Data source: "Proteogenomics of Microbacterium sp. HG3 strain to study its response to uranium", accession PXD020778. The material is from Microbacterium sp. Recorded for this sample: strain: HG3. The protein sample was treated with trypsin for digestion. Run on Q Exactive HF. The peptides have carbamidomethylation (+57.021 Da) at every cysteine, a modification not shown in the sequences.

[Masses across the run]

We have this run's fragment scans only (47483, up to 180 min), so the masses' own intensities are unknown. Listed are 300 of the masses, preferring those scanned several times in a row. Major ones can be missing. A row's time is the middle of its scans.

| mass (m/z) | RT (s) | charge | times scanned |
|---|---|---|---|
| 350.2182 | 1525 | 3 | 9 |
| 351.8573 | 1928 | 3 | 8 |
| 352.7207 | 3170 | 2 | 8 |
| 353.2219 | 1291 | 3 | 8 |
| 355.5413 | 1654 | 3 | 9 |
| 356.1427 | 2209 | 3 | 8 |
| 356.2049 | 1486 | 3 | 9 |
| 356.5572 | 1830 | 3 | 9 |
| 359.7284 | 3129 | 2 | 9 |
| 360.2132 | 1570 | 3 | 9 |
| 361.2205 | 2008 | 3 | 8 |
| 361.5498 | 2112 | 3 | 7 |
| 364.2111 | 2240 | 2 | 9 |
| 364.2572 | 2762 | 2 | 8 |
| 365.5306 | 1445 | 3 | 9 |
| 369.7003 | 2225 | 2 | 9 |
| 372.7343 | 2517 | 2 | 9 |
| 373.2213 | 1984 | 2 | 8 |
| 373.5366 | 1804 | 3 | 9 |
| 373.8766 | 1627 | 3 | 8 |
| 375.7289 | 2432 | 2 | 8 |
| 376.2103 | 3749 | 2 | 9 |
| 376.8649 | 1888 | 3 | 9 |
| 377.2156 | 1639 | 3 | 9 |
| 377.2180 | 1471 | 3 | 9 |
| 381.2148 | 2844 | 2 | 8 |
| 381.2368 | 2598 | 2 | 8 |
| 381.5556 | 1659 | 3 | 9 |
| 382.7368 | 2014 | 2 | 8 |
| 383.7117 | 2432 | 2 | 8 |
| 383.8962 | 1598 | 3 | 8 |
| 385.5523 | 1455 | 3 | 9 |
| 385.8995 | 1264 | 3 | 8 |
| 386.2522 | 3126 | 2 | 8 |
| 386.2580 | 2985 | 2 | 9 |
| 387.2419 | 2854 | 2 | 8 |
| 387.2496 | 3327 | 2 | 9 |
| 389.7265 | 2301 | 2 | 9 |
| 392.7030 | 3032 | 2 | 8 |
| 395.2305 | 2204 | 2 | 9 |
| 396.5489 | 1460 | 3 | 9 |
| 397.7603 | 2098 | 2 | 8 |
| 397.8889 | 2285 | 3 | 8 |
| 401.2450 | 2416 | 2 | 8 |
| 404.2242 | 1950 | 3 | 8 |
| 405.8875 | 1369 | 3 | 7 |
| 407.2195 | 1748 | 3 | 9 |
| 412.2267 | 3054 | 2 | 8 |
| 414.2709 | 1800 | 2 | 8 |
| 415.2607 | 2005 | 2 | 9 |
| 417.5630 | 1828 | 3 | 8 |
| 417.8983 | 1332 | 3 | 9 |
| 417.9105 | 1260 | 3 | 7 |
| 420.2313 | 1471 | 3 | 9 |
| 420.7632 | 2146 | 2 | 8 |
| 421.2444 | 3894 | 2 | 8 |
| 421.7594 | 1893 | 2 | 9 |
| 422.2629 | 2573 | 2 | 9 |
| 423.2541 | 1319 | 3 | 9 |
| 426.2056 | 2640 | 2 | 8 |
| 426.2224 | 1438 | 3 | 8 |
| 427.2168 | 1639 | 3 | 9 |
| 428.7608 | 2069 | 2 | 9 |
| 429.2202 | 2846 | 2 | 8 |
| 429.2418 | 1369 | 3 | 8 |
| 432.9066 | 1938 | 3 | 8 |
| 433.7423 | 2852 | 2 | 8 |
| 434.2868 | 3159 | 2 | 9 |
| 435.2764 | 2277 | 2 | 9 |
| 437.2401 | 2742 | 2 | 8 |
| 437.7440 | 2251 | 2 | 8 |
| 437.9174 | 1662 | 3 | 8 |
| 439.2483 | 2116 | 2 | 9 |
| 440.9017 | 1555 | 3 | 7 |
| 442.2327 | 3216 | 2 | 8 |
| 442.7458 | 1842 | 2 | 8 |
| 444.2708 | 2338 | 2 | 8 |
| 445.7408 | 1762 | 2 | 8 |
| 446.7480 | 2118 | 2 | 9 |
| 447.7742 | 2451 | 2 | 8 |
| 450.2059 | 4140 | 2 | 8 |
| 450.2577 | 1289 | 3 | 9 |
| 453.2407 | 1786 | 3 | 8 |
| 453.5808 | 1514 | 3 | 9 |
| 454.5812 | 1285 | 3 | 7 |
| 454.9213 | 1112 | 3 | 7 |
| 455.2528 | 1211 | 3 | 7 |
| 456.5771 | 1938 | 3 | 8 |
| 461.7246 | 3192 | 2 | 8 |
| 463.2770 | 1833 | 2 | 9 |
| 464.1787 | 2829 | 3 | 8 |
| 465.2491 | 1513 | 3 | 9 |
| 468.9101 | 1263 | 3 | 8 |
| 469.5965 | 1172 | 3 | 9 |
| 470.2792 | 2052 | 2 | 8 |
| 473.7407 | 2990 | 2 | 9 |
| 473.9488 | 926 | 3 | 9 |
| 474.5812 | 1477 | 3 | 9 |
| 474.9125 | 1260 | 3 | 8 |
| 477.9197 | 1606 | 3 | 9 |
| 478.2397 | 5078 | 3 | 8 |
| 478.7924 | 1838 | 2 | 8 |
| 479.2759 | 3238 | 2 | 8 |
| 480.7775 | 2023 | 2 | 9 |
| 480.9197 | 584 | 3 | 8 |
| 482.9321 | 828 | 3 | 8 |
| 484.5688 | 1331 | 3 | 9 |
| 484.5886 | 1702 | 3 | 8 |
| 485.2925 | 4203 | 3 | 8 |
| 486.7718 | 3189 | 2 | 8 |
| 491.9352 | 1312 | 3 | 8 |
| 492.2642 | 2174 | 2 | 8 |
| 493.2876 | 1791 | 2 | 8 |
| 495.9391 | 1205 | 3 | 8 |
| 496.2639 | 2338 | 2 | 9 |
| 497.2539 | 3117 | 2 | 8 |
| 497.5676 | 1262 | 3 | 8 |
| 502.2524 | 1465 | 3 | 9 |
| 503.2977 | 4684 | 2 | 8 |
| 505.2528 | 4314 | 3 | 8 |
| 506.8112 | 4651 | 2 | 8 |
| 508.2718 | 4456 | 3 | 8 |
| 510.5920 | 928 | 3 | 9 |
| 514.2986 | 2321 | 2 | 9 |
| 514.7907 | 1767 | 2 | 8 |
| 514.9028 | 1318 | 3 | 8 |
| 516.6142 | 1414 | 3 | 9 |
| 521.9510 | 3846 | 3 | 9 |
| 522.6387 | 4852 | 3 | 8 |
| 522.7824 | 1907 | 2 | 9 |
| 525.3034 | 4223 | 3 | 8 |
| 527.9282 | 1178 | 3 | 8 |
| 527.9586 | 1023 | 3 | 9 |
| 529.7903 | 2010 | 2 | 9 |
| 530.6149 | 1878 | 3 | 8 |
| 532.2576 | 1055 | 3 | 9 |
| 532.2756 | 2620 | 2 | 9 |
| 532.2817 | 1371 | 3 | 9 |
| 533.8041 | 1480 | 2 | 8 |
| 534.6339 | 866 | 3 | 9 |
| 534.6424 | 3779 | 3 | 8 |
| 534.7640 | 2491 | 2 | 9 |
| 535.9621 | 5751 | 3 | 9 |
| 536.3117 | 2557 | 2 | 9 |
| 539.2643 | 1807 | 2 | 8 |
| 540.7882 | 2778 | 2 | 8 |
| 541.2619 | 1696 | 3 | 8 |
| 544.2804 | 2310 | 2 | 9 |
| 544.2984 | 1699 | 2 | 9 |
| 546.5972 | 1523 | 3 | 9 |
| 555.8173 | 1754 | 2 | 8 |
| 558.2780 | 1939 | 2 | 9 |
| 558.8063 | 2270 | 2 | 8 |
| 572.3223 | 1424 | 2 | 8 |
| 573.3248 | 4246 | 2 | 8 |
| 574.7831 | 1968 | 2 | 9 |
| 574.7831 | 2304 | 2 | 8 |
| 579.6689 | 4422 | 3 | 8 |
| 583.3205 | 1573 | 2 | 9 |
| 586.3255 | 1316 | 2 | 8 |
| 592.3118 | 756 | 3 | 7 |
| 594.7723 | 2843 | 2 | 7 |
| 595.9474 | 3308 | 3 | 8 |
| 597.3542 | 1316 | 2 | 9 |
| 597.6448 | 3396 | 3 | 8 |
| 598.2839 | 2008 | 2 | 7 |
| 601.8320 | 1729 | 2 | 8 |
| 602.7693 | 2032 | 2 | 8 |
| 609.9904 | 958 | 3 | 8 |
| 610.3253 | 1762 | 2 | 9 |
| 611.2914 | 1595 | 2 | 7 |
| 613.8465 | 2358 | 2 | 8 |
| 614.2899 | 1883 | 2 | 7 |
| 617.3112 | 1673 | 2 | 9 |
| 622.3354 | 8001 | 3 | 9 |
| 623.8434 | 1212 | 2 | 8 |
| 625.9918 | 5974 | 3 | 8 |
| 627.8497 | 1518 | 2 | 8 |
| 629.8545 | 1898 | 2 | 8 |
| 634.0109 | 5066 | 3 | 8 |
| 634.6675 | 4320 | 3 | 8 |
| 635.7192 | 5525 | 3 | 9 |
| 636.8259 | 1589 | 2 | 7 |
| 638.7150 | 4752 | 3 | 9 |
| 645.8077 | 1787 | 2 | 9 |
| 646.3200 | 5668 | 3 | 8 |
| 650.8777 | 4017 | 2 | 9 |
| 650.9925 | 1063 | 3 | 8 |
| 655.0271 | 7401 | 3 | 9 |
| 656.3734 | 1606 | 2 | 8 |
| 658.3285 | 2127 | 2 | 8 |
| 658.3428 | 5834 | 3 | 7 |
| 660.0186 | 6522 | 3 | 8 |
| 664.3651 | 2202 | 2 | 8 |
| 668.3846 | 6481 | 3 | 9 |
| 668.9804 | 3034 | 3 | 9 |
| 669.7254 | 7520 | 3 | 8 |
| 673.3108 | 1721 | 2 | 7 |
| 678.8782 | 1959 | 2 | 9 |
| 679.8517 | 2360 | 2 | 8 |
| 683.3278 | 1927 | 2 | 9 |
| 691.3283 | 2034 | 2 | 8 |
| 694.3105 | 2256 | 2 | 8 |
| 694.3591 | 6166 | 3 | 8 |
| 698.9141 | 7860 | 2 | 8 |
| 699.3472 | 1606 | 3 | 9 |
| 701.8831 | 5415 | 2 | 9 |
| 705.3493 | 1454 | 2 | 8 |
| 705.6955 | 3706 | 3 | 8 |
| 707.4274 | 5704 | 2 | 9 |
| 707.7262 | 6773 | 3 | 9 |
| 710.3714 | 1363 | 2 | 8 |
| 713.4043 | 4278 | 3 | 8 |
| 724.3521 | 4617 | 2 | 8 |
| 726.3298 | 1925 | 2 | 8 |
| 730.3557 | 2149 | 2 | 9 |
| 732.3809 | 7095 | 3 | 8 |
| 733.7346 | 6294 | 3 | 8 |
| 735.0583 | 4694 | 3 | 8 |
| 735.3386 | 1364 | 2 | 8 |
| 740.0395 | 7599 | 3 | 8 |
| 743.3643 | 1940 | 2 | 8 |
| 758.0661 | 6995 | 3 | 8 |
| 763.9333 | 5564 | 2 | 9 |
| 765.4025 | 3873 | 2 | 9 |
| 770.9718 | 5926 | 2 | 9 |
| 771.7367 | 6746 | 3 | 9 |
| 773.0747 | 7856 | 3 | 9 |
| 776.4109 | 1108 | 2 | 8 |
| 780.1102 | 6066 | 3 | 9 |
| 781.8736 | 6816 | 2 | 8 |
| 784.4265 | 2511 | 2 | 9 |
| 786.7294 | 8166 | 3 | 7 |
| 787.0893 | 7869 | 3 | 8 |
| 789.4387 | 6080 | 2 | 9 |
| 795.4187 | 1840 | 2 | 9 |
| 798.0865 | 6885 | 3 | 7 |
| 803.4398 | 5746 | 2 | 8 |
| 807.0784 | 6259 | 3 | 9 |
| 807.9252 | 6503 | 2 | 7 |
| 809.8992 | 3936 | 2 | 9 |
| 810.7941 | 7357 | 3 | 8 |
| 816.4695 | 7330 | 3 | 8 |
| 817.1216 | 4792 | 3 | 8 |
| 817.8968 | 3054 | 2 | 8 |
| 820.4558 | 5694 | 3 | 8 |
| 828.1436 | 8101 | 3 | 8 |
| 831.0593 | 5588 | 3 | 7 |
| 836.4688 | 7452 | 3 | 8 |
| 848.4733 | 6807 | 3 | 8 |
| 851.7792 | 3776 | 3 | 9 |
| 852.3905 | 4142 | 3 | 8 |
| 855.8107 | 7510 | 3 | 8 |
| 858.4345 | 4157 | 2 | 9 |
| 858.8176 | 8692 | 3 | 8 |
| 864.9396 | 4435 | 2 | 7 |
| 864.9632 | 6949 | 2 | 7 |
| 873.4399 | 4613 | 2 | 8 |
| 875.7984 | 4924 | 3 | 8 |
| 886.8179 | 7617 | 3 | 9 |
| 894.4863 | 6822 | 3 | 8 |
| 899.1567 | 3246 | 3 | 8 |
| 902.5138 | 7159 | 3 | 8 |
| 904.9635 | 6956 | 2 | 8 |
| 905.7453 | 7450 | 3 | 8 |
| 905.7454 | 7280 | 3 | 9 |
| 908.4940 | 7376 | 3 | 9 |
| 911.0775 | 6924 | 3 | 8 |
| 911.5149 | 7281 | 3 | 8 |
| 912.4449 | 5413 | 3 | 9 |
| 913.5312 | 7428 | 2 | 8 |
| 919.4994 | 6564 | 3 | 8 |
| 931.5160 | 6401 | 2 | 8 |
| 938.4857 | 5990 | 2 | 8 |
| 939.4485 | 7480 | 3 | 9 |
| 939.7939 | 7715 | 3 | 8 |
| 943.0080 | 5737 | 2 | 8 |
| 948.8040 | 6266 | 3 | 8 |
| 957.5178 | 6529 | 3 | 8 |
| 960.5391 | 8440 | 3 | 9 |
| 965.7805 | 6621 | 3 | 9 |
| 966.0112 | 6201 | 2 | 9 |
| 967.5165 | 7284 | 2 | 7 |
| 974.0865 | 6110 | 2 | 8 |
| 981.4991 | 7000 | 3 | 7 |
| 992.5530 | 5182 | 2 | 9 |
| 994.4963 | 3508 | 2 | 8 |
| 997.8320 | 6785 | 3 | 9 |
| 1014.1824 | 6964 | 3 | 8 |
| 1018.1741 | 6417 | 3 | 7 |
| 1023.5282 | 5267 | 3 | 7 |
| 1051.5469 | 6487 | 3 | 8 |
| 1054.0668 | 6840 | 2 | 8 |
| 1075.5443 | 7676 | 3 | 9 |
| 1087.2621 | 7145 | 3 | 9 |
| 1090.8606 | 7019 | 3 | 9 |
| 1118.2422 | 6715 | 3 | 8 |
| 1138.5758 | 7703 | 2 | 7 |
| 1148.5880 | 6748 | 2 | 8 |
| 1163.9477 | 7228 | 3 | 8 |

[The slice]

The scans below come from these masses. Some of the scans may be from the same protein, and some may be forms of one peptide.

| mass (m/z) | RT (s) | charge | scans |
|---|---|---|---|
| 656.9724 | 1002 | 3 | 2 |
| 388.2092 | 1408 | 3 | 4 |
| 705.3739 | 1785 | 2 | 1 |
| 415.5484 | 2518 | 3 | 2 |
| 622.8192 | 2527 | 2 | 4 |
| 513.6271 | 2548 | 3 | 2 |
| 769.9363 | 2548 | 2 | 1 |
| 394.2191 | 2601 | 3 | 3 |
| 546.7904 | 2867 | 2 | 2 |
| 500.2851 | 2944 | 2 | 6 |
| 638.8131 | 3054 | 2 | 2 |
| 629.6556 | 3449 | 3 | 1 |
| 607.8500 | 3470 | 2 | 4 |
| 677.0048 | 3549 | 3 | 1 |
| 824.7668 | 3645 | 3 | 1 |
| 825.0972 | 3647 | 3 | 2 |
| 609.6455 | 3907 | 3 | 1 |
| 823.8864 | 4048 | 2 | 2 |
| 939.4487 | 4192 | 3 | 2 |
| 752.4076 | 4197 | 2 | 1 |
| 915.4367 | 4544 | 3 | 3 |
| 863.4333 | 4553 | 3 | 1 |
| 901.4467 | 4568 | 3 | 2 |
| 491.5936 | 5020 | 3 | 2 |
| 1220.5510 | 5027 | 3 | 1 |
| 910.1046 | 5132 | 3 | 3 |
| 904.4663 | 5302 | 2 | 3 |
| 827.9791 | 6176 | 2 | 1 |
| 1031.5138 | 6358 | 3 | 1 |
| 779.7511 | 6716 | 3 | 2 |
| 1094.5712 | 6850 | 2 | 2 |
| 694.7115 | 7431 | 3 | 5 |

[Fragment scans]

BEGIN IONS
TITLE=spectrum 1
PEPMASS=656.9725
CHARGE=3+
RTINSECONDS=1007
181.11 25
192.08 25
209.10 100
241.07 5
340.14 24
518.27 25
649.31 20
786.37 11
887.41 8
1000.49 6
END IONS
Ion assignments: 518.27 -> y6; 649.31 -> y7 +M; 786.37 -> y8 +H; 1000.49 -> y10 +LT; 209.10 -> b2 +AH; 340.14 -> b3 +M; 181.11 -> a2
Peptide: AHMEEDAGKLTHMGGATGR (probable, 90%)
Source protein: Aspartyl/glutamyl-tRNA(Asn/Gln) amidotransferase subunit B (gatB, A0A4Y4B2E5, Microbacterium maritypicum)

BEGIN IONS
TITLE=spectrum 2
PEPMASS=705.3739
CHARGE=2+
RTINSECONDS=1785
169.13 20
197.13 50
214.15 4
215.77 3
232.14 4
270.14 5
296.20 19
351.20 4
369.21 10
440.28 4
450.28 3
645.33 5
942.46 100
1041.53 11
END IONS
Ion assignments: 232.14 -> y2 +GR; 645.33 -> y7; 942.46 -> y10 +PAE; 1041.53 -> y11 +V; 270.14 -> b3 +TAP; 369.21 -> b4 +V; 351.20 -> b4-H2O; 169.13 -> PV-CO internal; 197.13 -> PV internal; 296.20 -> PVV internal
Peptide: TAPVVPAEGGAVEGR (probable, 90%)

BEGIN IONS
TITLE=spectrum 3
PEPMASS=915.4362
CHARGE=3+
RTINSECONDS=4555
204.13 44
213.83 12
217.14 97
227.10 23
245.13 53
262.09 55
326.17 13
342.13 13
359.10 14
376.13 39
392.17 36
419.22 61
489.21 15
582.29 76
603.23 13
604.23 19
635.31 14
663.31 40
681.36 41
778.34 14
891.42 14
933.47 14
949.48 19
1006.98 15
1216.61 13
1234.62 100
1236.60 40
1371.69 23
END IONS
Ion assignments: 204.13 -> y2 +GK; 419.22 -> y5 +GGT; 582.29 -> y6 +Y; 681.36 -> y7 +V; 1234.62 -> y12; 1371.69 -> y13 +H; 245.13 -> b2 +ML; 392.17 -> b3 +M(ox); 1216.61 -> y12-H2O; 603.23 -> b5-NH3; 217.14 -> a2; 227.10 -> PE internal; 262.09 -> M(ox)N internal; 326.17 -> LDP internal; 342.13 -> DPE internal; 376.13 -> M(ox)NN internal; 489.21 -> LM(ox)NN internal; 663.31 -> PEVAEH internal
Peptide: MLM(ox)NNLDPEVAEHPEDLVVYGGTGK (probable, 90%)
Source protein: Urocanate hydratase (hutU, A0AAJ6ANV2, Microbacterium maritypicum)

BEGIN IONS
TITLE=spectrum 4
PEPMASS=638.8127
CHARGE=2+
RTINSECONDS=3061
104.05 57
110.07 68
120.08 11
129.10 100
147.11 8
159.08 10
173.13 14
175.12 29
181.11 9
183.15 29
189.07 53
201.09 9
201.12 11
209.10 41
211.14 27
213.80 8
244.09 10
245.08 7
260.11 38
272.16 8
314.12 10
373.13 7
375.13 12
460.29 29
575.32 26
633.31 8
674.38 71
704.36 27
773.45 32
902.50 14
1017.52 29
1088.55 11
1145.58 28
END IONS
Ion assignments: 175.12 -> y1 +R; 460.29 -> y4 +VSV; 575.32 -> y5 +D; 674.38 -> y6 +V; 773.45 -> y7 +V; 902.50 -> y8 +E; 1017.52 -> y9 +D; 1088.55 -> y10 +A; 1145.58 -> y11 +G; 189.07 -> b2 +MG; 260.11 -> b3 +A; 375.13 -> b4 +D; 244.09 -> GAD internal; 245.08 -> DE internal; 373.13 -> GADE internal; 104.05 -> imm M
Peptide: MGADEVVDVSVR (confident, 99%)
Source protein: L-threonine 3-dehydrogenase (F6W70_09925, A0AAD3X5K5, Microbacterium maritypicum)

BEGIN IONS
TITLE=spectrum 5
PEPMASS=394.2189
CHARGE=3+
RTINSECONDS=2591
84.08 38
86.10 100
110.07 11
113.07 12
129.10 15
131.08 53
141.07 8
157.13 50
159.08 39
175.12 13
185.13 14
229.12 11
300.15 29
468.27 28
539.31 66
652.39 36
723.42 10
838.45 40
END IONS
Ion assignments: 175.12 -> y1 +R; 468.27 -> y4 +HGV; 539.31 -> y5 +A; 652.39 -> y6 +I; 723.42 -> y7 +A; 838.45 -> y8 +D; 159.08 -> b2 +AS; 141.07 -> b2-H2O; 131.08 -> a2; 157.13 -> AL-CO internal; 185.13 -> AL internal; 229.12 -> LD internal; 300.15 -> ALD internal; 86.10 -> imm L/I; 110.07 -> imm H
Peptide: ASALDAIAHGVR (confident, 99%)

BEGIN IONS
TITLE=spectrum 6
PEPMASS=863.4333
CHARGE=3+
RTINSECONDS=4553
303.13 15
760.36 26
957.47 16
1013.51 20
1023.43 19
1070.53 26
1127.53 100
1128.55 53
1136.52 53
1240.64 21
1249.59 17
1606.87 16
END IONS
Ion assignments: 760.36 -> y7; 1013.51 -> y10 +GPV; 1070.53 -> y11 +G; 1127.53 -> y12 +G; 1240.64 -> y13 +L; 1023.43 -> b9; 1136.52 -> b10 +L; 1249.59 -> b11 +I
Peptide: AAEKTDEYDLIVLGGGPVGENVADR (probable, 90%)
Source protein: NAD(P)/FAD-dependent oxidoreductase (F6W70_16345, A0AAD3ZX27, Microbacterium maritypicum)

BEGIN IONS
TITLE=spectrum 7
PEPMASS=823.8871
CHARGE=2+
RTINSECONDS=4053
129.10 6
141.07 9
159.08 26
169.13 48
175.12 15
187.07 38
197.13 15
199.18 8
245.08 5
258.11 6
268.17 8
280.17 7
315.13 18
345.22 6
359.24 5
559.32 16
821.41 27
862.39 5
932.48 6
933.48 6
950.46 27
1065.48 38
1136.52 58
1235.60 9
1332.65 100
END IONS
Ion assignments: 175.12 -> y1 +R; 359.24 -> y3 +LA; 559.32 -> y5 +EA; 821.41 -> y7 +FD; 950.46 -> y8 +E; 1065.48 -> y9 +D; 1136.52 -> y10 +A; 1235.60 -> y11 +V; 1332.65 -> y12 +P; 187.07 -> b2 +GE; 315.13 -> b3 +Q; 159.08 -> a2; 169.13 -> PV-CO internal; 197.13 -> PV internal; 245.08 -> DE internal; 258.11 -> EQ internal; 268.17 -> PVA internal
Peptide: GEQPVADEFDEALAR (confident, 99%)

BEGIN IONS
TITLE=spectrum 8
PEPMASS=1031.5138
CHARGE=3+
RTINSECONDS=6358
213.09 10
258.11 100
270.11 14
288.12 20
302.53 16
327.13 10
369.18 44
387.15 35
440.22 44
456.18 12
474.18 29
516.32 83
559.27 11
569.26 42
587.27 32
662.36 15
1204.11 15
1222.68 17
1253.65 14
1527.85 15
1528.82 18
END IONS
Ion assignments: 516.32 -> y4; 1222.68 -> y11; 1204.11 -> y23(2+); 1253.65 -> y24(2+) +V; 258.11 -> b3 +DAA; 387.15 -> b4 +E; 474.18 -> b5 +S; 587.27 -> b6 +L; 456.18 -> b5-H2O; 569.26 -> b6-H2O; 559.27 -> a6; 213.09 -> PD internal; 270.11 -> AES-H2O internal; 288.12 -> AES internal; 327.13 -> NPD internal; 440.22 -> NPDL internal
Peptide: DAAESLVDDGWADAVAAGRPVIANPDLVER (possible, 60%)

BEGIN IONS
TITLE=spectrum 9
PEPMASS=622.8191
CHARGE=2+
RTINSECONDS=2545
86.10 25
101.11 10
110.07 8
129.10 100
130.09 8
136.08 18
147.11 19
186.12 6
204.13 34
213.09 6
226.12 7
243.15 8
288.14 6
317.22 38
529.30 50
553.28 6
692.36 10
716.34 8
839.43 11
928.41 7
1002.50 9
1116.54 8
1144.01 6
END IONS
Ion assignments: 147.11 -> y1 +K; 204.13 -> y2 +G; 317.22 -> y3 +L; 529.30 -> y5 +PD; 692.36 -> y6 +Y; 839.43 -> y7 +F; 1002.50 -> y8 +Y; 1116.54 -> y9 +N; 243.15 -> b2 +KN; 553.28 -> b4 +YF; 716.34 -> b5 +Y; 129.10 -> y1-H2O; 130.09 -> y1-NH3; 186.12 -> y2-H2O; 226.12 -> b2-NH3; 101.11 -> a1; 213.09 -> PD internal; 86.10 -> imm L/I; 136.08 -> imm Y
Peptide: KNYFYPDLGK (confident, 99%)
Source protein: Aspartyl/glutamyl-tRNA(Asn/Gln) amidotransferase subunit B (gatB, A0A4Y4B2E5, Microbacterium maritypicum)

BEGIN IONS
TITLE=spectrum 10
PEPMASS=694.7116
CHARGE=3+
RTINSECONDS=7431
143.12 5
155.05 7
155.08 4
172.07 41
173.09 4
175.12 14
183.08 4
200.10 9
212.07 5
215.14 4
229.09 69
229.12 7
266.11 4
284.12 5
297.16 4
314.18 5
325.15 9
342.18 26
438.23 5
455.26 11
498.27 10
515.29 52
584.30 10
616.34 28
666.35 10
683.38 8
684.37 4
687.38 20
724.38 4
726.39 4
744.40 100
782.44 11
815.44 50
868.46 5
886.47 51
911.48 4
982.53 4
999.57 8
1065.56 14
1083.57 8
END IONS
Ion assignments: 175.12 -> y1 +R; 515.29 -> y5; 616.34 -> y6 +T; 687.38 -> y7 +A; 744.40 -> y8 +G; 815.44 -> y9 +A; 886.47 -> y10 +A; 999.57 -> y11 +I; 172.07 -> b2 +NG; 229.09 -> b3 +G; 342.18 -> b4 +L; 455.26 -> b5 +L; 584.30 -> b6 +E; 683.38 -> b7 +V; 782.44 -> b8 +V; 911.48 -> b9 +E; 982.53 -> b10 +A; 1083.57 -> b11 +T; 498.27 -> y5-NH3; 726.39 -> y8-H2O; 868.46 -> y10-H2O; 155.05 -> b2-NH3; 212.07 -> b3-NH3; 325.15 -> b4-NH3; 438.23 -> b5-NH3; 666.35 -> b7-NH3; 1065.56 -> b11-H2O; 314.18 -> a4; 155.08 -> AT-H2O internal; 173.09 -> AT internal; 200.10 -> AAG internal; 215.14 -> TI internal; 229.12 -> EV internal
Peptide: NGGLLEVVEATIAAGATPATAR (confident, 99%)
Source protein: Aspartyl/glutamyl-tRNA(Asn/Gln) amidotransferase subunit B (gatB, A0A4Y4B2E5, Microbacterium maritypicum)

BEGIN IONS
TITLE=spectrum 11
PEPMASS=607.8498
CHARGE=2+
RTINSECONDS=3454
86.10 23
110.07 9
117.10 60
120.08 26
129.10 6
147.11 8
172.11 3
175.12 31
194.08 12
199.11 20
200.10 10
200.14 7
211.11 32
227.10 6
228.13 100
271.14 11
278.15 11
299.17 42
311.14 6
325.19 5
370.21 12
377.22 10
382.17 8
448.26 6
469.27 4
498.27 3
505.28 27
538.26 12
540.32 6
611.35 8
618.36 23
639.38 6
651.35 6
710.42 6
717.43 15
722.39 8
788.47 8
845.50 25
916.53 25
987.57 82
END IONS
Ion assignments: 147.11 -> y1 +K; 278.15 -> y2 +M; 377.22 -> y3 +V; 448.26 -> y4 +A; 505.28 -> y5 +G; 618.36 -> y6 +I; 717.43 -> y7 +V; 788.47 -> y8 +A; 845.50 -> y9 +G; 916.53 -> y10 +A; 987.57 -> y11 +A; 228.13 -> b2 +VQ; 299.17 -> b3 +A; 370.21 -> b4 +A; 498.27 -> b6 +GA; 710.42 -> b8 +VI; 129.10 -> y1-H2O; 211.11 -> b2-NH3; 200.14 -> a2; 172.11 -> QA-CO internal; 200.10 -> QA internal; 271.14 -> QAA internal; 86.10 -> imm L/I
Peptide: VQAAGAVIGAVMK (confident, 99%)
Source protein: Aspartyl/glutamyl-tRNA(Asn/Gln) amidotransferase subunit B (gatB, A0A4Y4B2E5, Microbacterium maritypicum)

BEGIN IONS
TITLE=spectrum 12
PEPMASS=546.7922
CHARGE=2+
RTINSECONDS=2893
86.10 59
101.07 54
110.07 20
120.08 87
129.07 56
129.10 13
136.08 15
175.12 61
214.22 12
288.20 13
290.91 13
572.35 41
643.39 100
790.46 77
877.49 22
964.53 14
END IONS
Ion assignments: 175.12 -> y1 +R; 288.20 -> y2 +L; 572.35 -> y5 +NAV; 643.39 -> y6 +A; 790.46 -> y7 +F; 877.49 -> y8 +S; 964.53 -> y9 +S; 129.07 -> b2 +GA; 101.07 -> a2; 86.10 -> imm L/I; 120.08 -> imm F
Peptide: GASSFANAVLR (confident, 99%)
Source protein: rRNA small subunit methyltransferase B (F6W70_08435, A0AAD3X637, Microbacterium maritypicum)

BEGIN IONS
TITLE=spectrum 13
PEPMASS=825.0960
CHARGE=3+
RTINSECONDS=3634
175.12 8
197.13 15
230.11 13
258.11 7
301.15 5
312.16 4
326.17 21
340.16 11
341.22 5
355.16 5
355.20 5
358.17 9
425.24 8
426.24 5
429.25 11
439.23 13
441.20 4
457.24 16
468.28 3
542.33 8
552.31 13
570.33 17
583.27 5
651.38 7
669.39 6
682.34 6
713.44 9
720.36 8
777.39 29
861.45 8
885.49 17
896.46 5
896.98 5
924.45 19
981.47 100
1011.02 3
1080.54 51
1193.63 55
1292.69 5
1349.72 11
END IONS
Ion assignments: 175.12 -> y1 +R; 713.44 -> y6; 885.49 -> y8 +GD; 896.46 -> y18(2+); 258.11 -> b3 +AAD; 355.16 -> b4 +P; 583.27 -> b6 +VE; 682.34 -> b7 +V; 230.11 -> a3
Peptide: AADPVEVAPAPVVDAAN(deam)GDAPLTRR (likely, 80%)

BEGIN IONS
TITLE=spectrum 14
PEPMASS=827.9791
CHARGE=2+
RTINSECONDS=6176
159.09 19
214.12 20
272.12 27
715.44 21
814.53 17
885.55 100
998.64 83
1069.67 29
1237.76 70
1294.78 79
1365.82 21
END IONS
Ion assignments: 715.44 -> y7; 814.53 -> y8 +V; 885.55 -> y9 +A; 998.64 -> y10 +I; 1069.67 -> y11 +A; 1237.76 -> y13 +PA; 1294.78 -> y14 +G; 1365.82 -> y15 +A; 272.12 -> b3-H2O
Peptide: TSTAGPAAIAVLSVALGR (probable, 90%)
Source protein: Ribosomal RNA small subunit methyltransferase E (F6W70_09570, A0AAD3X559, Microbacterium maritypicum)

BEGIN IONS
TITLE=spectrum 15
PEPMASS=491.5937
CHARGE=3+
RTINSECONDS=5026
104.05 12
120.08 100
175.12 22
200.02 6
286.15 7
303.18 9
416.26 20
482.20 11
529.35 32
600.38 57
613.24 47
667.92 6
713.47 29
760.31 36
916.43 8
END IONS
Ion assignments: 175.12 -> y1 +R; 303.18 -> y2 +Q; 416.26 -> y3 +L; 529.35 -> y4 +L; 600.38 -> y5 +A; 713.47 -> y6 +L; 482.20 -> b5; 613.24 -> b6 +M; 760.31 -> b7 +F; 286.15 -> y2-NH3; 104.05 -> imm M; 120.08 -> imm F
Peptide: HGTDAMFLALLQR (confident, 99%)
Source protein: rRNA small subunit methyltransferase B (F6W70_08435, A0AAD3X637, Microbacterium maritypicum)

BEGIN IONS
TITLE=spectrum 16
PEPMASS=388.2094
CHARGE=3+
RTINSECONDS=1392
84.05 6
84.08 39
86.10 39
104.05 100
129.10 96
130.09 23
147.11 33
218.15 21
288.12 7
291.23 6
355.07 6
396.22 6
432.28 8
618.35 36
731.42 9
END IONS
Ion assignments: 147.11 -> y1 +K; 218.15 -> y2 +A; 432.28 -> y4 +TI; 618.35 -> y6 +AD; 731.42 -> y7 +L; 129.10 -> y1-H2O; 130.09 -> y1-NH3; 84.08 -> imm K-NH3; 86.10 -> imm L/I; 104.05 -> imm M
Peptide: MGDKLADTIAK (confident, 99%)

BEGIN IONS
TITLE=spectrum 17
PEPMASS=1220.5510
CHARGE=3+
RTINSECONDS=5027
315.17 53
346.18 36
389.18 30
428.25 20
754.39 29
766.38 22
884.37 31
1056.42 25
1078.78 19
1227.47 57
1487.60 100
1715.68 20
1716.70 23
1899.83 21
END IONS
Ion assignments: 346.18 -> y3 +GNR; 884.37 -> y8; 1056.42 -> y10 +GD; 1487.60 -> y14; 1715.68 -> y16 +NN; 315.17 -> b4; 428.25 -> b5 +L; 754.39 -> b7 +YY; 389.18 -> PYQ internal
Peptide: ATAALYYYTPYQPNAAALNNPYGNGDGCSAYGNR as its M+1 isotope (probable, 85%)

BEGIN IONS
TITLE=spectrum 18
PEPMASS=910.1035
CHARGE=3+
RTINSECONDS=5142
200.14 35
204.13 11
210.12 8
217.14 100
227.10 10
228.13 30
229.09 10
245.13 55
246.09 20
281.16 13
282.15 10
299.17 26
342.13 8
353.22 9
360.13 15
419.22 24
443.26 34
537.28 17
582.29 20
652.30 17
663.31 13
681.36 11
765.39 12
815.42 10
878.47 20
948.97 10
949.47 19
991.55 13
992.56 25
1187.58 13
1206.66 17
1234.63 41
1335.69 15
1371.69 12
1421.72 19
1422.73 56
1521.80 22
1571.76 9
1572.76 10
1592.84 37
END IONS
Compared with scan 3, the neutral mass is about 16.00 Da lighter. Recurring here: scan 3's b2, y2, y5, y6, y7, y12 and y13.
Ion assignments: 204.13 -> y2 +GK; 419.22 -> y5 +GGT; 582.29 -> y6 +Y; 681.36 -> y7 +V; 1234.63 -> y12; 1371.69 -> y13 +H; 1571.76 -> y15 +AE; 948.97 -> y18(2+) +PEV; 245.13 -> b2 +ML; 217.14 -> a2; 342.13 -> DPE internal; 360.13 -> MNN internal; 663.31 -> PEVAEH internal; 949.47 -> y18(2+) iso1; 1572.76 -> y15 iso1
Peptide: MLMNNLDPEVAEHPEDLVVYGGTGK (probable, 90%)
Source protein: Urocanate hydratase (hutU, A0AAJ6ANV2, Microbacterium maritypicum)
Further peaks fit a co-eluting peptide: QVAVSEDVILIDQYAR [z=2] - 228.13 -> b2; 299.17 -> b3; 537.28 -> y4; 652.30 -> y5; 765.39 -> y6; 878.47 -> y7; 1421.72 -> y12

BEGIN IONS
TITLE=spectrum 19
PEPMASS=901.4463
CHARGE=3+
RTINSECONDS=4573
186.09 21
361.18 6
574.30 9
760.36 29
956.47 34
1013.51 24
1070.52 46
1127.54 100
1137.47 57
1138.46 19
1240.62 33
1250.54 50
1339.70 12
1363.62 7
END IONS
Against scan 6, the neutral mass is about 114.04 Da heavier. Shared peaks include that scan's y7, y10, y11, y12 and y13. Shifted by that mass: scan 6's b9 to 1137.47 (b10 here), b10 to 1250.54 (b11 here), b11 to 1363.62 (b12 here).
Ion assignments: 361.18 -> y3 +ADR; 574.30 -> y5 +NV; 760.36 -> y7 +GE; 956.47 -> y9 +PV; 1013.51 -> y10 +G; 1070.52 -> y11 +G; 1127.54 -> y12 +G; 1240.62 -> y13 +L; 1339.70 -> y14 +V; 186.09 -> b2 +NA; 1137.47 -> b10; 1250.54 -> b11 +L; 1363.62 -> b12 +I
Peptide: NAAEKTDEYDLIVLGGGPVGENVADR (probable, 90%)
Source protein: NAD(P)/FAD-dependent oxidoreductase (F6W70_16345, A0AAD3ZX27, Microbacterium maritypicum)

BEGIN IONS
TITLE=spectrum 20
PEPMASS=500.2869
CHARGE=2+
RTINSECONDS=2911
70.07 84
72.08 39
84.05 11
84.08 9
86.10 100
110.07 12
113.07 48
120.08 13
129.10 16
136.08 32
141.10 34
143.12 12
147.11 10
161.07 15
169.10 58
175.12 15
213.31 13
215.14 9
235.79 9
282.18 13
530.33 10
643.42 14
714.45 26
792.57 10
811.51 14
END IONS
Ion assignments: 147.11 -> y1 +K; 530.33 -> y5; 643.42 -> y6 +L; 714.45 -> y7 +A; 811.51 -> y8 +P; 129.10 -> y1-H2O; 161.07 -> a2; 141.10 -> PA-CO internal; 169.10 -> PA internal; 282.18 -> PAL internal; 70.07 -> imm P; 84.05 -> imm Q-NH3; 84.08 -> imm K-NH3; 86.10 -> imm L/I
Peptide: GMPALALAQK (confident, 99%)
Source protein: Nucleoside triphosphate pyrophosphohydrolase (NMQ05_12295, A0ACD4B378, Microbacterium maritypicum)

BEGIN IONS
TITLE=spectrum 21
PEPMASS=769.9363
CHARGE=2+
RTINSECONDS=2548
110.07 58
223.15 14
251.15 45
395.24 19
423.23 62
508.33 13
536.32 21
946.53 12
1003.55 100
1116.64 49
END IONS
Ion assignments: 946.53 -> y10; 1003.55 -> y11 +G; 1116.64 -> y12 +I; 423.23 -> b4; 536.32 -> b5 +I; 395.24 -> a4; 223.15 -> LH-CO internal; 251.15 -> LH internal; 110.07 -> imm H
Peptide: TALHIGTGTGALAVTR (possible, 60%)

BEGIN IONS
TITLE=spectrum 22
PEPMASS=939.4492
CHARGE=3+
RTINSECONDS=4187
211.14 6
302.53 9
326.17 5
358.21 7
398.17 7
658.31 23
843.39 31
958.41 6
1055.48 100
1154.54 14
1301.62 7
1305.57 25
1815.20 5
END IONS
Ion assignments: 658.31 -> y6; 843.39 -> y8 +GQ; 958.41 -> y9 +D; 1055.48 -> y10 +P; 1154.54 -> y11 +V; 1301.62 -> y12 +F; 1305.57 -> b14; 211.14 -> PI internal; 326.17 -> DPI internal; 358.21 -> PIF internal; 398.17 -> PDGQ internal
Peptide: LAHAASGTGGFGYDPIFVPDGQPAGEER (probable, 90%)

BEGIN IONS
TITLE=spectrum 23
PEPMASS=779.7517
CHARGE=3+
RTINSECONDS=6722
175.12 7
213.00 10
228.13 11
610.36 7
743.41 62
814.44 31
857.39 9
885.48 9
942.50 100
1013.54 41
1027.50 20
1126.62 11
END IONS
Ion assignments: 175.12 -> y1 +R; 743.41 -> y7; 814.44 -> y8 +A; 885.48 -> y9 +A; 942.50 -> y10 +G; 1013.54 -> y11 +A; 1126.62 -> y12 +L; 228.13 -> b2 +VQ; 857.39 -> b8; 1027.50 -> b10 +VA
Peptide: VQDEGSQLVALALAGAAPITAGER (probable, 90%)
Source protein: rRNA small subunit methyltransferase B (F6W70_08435, A0AAD3X637, Microbacterium maritypicum)

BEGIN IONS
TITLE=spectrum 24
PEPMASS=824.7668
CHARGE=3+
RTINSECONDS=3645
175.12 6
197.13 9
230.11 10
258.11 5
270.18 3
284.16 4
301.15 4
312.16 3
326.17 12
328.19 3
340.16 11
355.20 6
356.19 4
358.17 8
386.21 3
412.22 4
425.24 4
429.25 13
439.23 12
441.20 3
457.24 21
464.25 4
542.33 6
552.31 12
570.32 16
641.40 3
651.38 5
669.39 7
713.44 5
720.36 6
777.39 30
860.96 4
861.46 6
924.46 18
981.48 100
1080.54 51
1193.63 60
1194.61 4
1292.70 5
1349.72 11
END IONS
Ion assignments: 175.12 -> y1 +R; 713.44 -> y6; 258.11 -> b3 +AAD; 230.11 -> a3
Peptide: AADPVEVAPAPVVDAANGDAPLTRR (possible, 60%)

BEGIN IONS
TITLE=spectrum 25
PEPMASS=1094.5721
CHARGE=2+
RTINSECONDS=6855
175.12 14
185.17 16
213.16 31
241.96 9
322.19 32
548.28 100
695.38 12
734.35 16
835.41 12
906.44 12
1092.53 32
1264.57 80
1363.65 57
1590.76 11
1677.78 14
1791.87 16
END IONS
Ion assignments: 175.12 -> y1 +R; 322.19 -> y2 +F; 548.28 -> y4 +PE; 734.35 -> y5 +W; 835.41 -> y6 +T; 906.44 -> y7 +A; 1092.53 -> y8 +W; 1264.57 -> y10 +GD; 1363.65 -> y11 +V; 1590.76 -> y13 +NL; 1677.78 -> y14 +S; 1791.87 -> y15 +N; 213.16 -> b2 +VL; 695.38 -> b7-NH3; 185.17 -> a2
Peptide: VLIANSNLVGDWATWPEFR (likely, 80%) / VLLANSNLVGDWATWPEFR (unlikely, 5%)
Mass alone cannot separate the I and L versions.
Source protein: a variant or close relative of Urocanate hydratase (hutU, A0AAJ6ANV2, Microbacterium maritypicum)

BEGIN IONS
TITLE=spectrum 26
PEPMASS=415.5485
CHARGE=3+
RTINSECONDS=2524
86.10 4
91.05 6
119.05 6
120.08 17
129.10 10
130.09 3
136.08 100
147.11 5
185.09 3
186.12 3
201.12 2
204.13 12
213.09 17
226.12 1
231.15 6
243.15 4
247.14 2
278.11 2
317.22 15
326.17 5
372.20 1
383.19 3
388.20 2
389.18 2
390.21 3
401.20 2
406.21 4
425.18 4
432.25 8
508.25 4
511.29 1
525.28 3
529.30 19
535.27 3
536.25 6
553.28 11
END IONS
The same neutral mass as scan 9, in a different charge state and at about the same time. Shared peaks include that scan's b2, b4, y1, y2, y3 and y5.
Ion assignments: 147.11 -> y1 +K; 204.13 -> y2 +G; 317.22 -> y3 +L; 432.25 -> y4 +D; 529.30 -> y5 +P; 243.15 -> b2 +KN; 406.21 -> b3 +Y; 553.28 -> b4 +F; 129.10 -> y1-H2O; 130.09 -> y1-NH3; 186.12 -> y2-H2O; 511.29 -> y5-H2O; 226.12 -> b2-NH3; 388.20 -> b3-H2O; 389.18 -> b3-NH3; 535.27 -> b4-H2O; 536.25 -> b4-NH3; 525.28 -> a4; 185.09 -> PD-CO internal; 213.09 -> PD internal; 278.11 -> NY internal; 326.17 -> PDL internal; 383.19 -> PDLG internal; 425.18 -> NYF internal; 86.10 -> imm L/I; 120.08 -> imm F; 136.08 -> imm Y
Peptide: KNYFYPDLGK (confident, 99%)
Source protein: Aspartyl/glutamyl-tRNA(Asn/Gln) amidotransferase subunit B (gatB, A0A4Y4B2E5, Microbacterium maritypicum)

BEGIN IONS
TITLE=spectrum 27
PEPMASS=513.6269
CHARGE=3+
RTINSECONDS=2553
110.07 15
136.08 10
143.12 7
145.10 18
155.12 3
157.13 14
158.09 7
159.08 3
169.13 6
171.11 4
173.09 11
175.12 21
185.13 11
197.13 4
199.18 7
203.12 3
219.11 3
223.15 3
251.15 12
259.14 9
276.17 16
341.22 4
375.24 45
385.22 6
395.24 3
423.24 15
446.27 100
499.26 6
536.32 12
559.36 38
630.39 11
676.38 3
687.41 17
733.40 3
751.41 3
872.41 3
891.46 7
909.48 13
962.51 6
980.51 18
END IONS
Ion assignments: 175.12 -> y1 +R; 276.17 -> y2 +T; 375.24 -> y3 +V; 446.27 -> y4 +A; 559.36 -> y5 +L; 630.39 -> y6 +A; 687.41 -> y7 +G; 173.09 -> b2 +TA; 423.24 -> b4 +LH; 536.32 -> b5 +I; 751.41 -> b8 +GTG; 909.48 -> b10 +TG; 980.51 -> b11 +A; 158.09 -> y1-NH3; 259.14 -> y2-NH3; 676.38 -> b7-H2O; 733.40 -> b8-H2O; 891.46 -> b10-H2O; 962.51 -> b11-H2O; 145.10 -> a2; 395.24 -> a4; 143.12 -> IG-CO internal; 157.13 -> AL-CO internal; 159.08 -> GT internal; 171.11 -> IG internal; 185.13 -> AL internal; 223.15 -> LH-CO internal; 251.15 -> LH internal; 110.07 -> imm H
Peptide: TALHIGTGTGALAVTR (confident, 99%)

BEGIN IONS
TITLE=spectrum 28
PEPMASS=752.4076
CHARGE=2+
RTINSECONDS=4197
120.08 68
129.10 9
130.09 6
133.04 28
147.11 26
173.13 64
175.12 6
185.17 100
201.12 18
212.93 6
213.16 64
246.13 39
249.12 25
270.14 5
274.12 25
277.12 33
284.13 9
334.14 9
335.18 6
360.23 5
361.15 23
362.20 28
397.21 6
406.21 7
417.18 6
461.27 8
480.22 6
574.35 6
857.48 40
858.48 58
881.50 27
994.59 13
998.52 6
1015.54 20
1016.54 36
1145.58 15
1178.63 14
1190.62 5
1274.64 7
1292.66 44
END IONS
Ion assignments: 147.11 -> y1 +K; 362.20 -> y3 +SQ; 461.27 -> y4 +V; 574.35 -> y5 +L; 857.48 -> y8 +PAD; 1015.54 -> y10 +GT; 213.16 -> b2 +IV; 360.23 -> b3 +F; 129.10 -> y1-H2O; 130.09 -> y1-NH3; 998.52 -> y10-NH3; 185.17 -> a2; 249.12 -> FE-CO internal; 270.14 -> TPA internal; 277.12 -> FE internal; 284.13 -> PAD internal; 334.14 -> FEG internal; 397.21 -> PADL internal; 120.08 -> imm F
Peptide: IVFEGTPADLVSQK (confident, 99%)
Further peaks fit a co-eluting peptide: TVCLIPSSAHGTNAASAVLAGMK [z=3] - 201.12 -> b2; 335.18 -> y3; 361.15 -> b3; 406.21 -> y4; 1190.62 -> y13

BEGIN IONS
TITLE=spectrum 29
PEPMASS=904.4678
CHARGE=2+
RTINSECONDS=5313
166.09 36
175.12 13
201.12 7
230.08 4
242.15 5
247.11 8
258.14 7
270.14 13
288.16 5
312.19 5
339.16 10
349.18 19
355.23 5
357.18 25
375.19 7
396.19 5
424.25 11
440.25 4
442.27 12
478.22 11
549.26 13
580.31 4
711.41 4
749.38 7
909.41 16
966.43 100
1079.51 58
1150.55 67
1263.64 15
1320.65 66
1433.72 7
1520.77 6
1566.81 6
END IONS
Ion assignments: 175.12 -> y1 +R; 349.18 -> y3 +SS; 478.22 -> y4 +E; 549.26 -> y5 +A; 749.38 -> y7 +SI; 909.41 -> y8 +C; 966.43 -> y9 +G; 1079.51 -> y10 +L; 1150.55 -> y11 +A; 1263.64 -> y12 +L; 1320.65 -> y13 +G; 1433.72 -> y14 +L; 1520.77 -> y15 +S; 288.16 -> b3 +SSI; 375.19 -> b4 +S; 270.14 -> b3-H2O; 357.18 -> b4-H2O; 711.41 -> b8-H2O; 201.12 -> SI internal; 242.15 -> GLA internal; 258.14 -> SLG internal; 355.23 -> LGLA internal
Peptide: SSISLGLALGCSIAESSR (confident, 99%)
Source protein: Aspartyl/glutamyl-tRNA(Asn/Gln) amidotransferase subunit B (gatB, A0A4Y4B2E5, Microbacterium maritypicum)

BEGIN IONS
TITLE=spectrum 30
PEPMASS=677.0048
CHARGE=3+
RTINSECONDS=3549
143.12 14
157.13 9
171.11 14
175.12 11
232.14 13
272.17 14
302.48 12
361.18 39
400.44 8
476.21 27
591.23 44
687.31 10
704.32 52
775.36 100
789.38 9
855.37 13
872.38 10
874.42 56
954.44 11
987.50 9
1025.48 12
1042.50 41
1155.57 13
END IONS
Ion assignments: 175.12 -> y1 +R; 232.14 -> y2 +G; 361.18 -> y3 +E; 476.21 -> y4 +D; 591.23 -> y5 +D; 704.32 -> y6 +L; 775.36 -> y7 +A; 874.42 -> y8 +V; 987.50 -> y9 +I; 872.38 -> b8; 1042.50 -> b10 +VA; 1155.57 -> b11 +I; 855.37 -> b8-NH3; 954.44 -> b9-NH3; 1025.48 -> b10-NH3; 143.12 -> AV-CO internal; 171.11 -> AV internal
Peptide: QYVDHTGAVAIVALDDEGR (confident, 99%)
Source protein: NUDIX hydrolase (NMQ05_06790, A0ACD4BA02, Microbacterium maritypicum)

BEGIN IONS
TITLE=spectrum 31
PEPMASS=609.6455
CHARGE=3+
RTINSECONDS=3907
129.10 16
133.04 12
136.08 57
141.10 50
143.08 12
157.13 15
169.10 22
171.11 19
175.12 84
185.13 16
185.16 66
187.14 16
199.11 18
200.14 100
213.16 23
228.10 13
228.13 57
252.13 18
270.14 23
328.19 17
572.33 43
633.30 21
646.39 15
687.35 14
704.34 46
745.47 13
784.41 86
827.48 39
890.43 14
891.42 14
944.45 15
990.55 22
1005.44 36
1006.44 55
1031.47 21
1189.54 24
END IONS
Ion assignments: 175.12 -> y1 +R; 572.33 -> y4 +HFL; 687.35 -> y5 +D; 784.41 -> y6 +P; 944.45 -> y7 +C; 1031.47 -> y8 +S; 1189.54 -> y10 +GT; 169.10 -> b2 +AP; 270.14 -> b3 +T; 252.13 -> b3-H2O; 141.10 -> a2; 133.04 -> imm C(cam)
Peptide: APTLAALGTSCPDHFLR (confident, 99%)
Further peaks fit a co-eluting peptide: VLDWAMTPER [z=2] - 213.16 -> b2; 328.19 -> b3; 633.30 -> y5; 704.34 -> y6; 1005.44 -> y8

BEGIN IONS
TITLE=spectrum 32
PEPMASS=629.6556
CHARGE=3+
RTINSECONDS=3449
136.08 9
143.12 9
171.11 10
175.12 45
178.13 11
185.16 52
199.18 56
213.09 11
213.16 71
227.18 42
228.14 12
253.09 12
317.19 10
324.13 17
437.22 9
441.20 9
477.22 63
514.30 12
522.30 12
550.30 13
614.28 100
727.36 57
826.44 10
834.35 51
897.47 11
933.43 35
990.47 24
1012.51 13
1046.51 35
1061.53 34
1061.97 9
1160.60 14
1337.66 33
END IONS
Ion assignments: 175.12 -> y1 +R; 317.19 -> y3 +AA; 477.22 -> y4 +C; 614.28 -> y5 +H; 727.36 -> y6 +I; 826.44 -> y7 +V; 897.47 -> y8 +A; 1012.51 -> y9 +D; 1337.66 -> y12 +PDI; 227.18 -> b2 +LL; 550.30 -> b5 +ADH; 990.47 -> b9; 1061.53 -> b10 +A; 1160.60 -> b11 +V; 199.18 -> a2; 522.30 -> a5; 143.12 -> AV-CO internal; 171.11 -> AV internal; 185.16 -> VI-CO internal; 213.09 -> PD internal; 213.16 -> VI internal; 253.09 -> DH internal; 324.13 -> ADH internal; 437.22 -> LADH internal; 441.20 -> PDID internal
Peptide: LLADHPDIDAVIHCAAR (probable, 90%)

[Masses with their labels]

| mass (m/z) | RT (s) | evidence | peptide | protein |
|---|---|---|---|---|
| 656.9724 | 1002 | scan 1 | AHMEEDAGKLTHMGGATGR | gatB |
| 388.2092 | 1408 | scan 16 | MGDKLADTIAK | - |
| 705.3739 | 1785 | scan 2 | TAPVVPAEGGAVEGR | - |
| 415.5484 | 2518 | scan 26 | KNYFYPDLGK | gatB |
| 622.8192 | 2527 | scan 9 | KNYFYPDLGK | gatB |
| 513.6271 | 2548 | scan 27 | TALHIGTGTGALAVTR | - |
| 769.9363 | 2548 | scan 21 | TALHIGTGTGALAVTR (uncertain) | - |
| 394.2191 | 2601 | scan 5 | ASALDAIAHGVR | - |
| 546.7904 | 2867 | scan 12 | GASSFANAVLR | rRNA small subunit methyltransferase B (A0AAD3X637) |
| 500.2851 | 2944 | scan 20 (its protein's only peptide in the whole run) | GMPALALAQK | Nucleoside triphosphate pyrophosphohydrolase (A0ACD4B378) (rests on one peptide) |
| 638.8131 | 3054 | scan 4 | MGADEVVDVSVR | L-threonine 3-dehydrogenase (A0AAD3X5K5) |
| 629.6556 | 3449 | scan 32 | LLADHPDIDAVIHCAAR | - |
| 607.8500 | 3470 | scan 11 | VQAAGAVIGAVMK | gatB |
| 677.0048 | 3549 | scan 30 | QYVDHTGAVAIVALDDEGR | NUDIX hydrolase (A0ACD4BA02) |
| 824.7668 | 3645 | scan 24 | AADPVEVAPAPVVDAANGDAPLTRR (uncertain) | - |
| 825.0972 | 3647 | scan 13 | AADPVEVAPAPVVDAAN(deam)GDAPLTRR (uncertain) | - |
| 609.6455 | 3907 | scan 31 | APTLAALGTSCPDHFLR | - |
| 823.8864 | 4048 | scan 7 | GEQPVADEFDEALAR | - |
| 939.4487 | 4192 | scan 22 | LAHAASGTGGFGYDPIFVPDGQPAGEER | - |
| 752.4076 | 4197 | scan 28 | IVFEGTPADLVSQK | - |
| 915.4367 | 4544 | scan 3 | MLM(ox)NNLDPEVAEHPEDLVVYGGTGK | hutU |
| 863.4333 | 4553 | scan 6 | AAEKTDEYDLIVLGGGPVGENVADR | NAD(P)/FAD-dependent oxidoreductase (A0AAD3ZX27) |
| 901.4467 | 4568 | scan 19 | NAAEKTDEYDLIVLGGGPVGENVADR | NAD(P)/FAD-dependent oxidoreductase (A0AAD3ZX27) |
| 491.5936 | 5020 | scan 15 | HGTDAMFLALLQR | rRNA small subunit methyltransferase B (A0AAD3X637) |
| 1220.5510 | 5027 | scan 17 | ATAALYYYTPYQPNAAALNNPYGNGDGCSAYGNR as its M+1 isotope | - |
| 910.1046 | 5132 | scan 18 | MLMNNLDPEVAEHPEDLVVYGGTGK | hutU |
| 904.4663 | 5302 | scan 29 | SSISLGLALGCSIAESSR | gatB |
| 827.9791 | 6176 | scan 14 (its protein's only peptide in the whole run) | TSTAGPAAIAVLSVALGR | Ribosomal RNA small subunit methyltransferase E (A0AAD3X559) (rests on one peptide) |
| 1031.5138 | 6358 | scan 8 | DAAESLVDDGWADAVAAGRPVIANPDLVER (uncertain) | - |
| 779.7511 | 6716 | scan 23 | VQDEGSQLVALALAGAAPITAGER | rRNA small subunit methyltransferase B (A0AAD3X637) |
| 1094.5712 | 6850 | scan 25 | VLIANSNLVGDWATWPEFR (I or L uncertain) | a variant or close relative of hutU |
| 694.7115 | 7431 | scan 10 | NGGLLEVVEATIAAGATPATAR | gatB |

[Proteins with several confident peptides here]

- Scans 1, 9, 10, 11, 26 and 29: 5 peptides of Aspartyl/glutamyl-tRNA(Asn/Gln) amidotransferase subunit B (gatB, A0A4Y4B2E5, Microbacterium maritypicum). These scans cover residues 76-93, 97-106, 140-158, 351-372 and 471-483 of its 504 residues.
- Scans 3, 18 and 25: 2 peptides of Urocanate hydratase (hutU, A0AAJ6ANV2, Microbacterium maritypicum) or of its close relatives.
- Scans 6 and 19: 2 peptides of NAD(P)/FAD-dependent oxidoreductase (F6W70_16345, A0AAD3ZX27, Microbacterium maritypicum). These scans cover residues 2-27 of its 478 residues.
- Scans 12, 15 and 23: 3 peptides of rRNA small subunit methyltransferase B (F6W70_08435, A0AAD3X637, Microbacterium maritypicum). These scans cover residues 112-122, 230-253 and 438-450 of its 462 residues.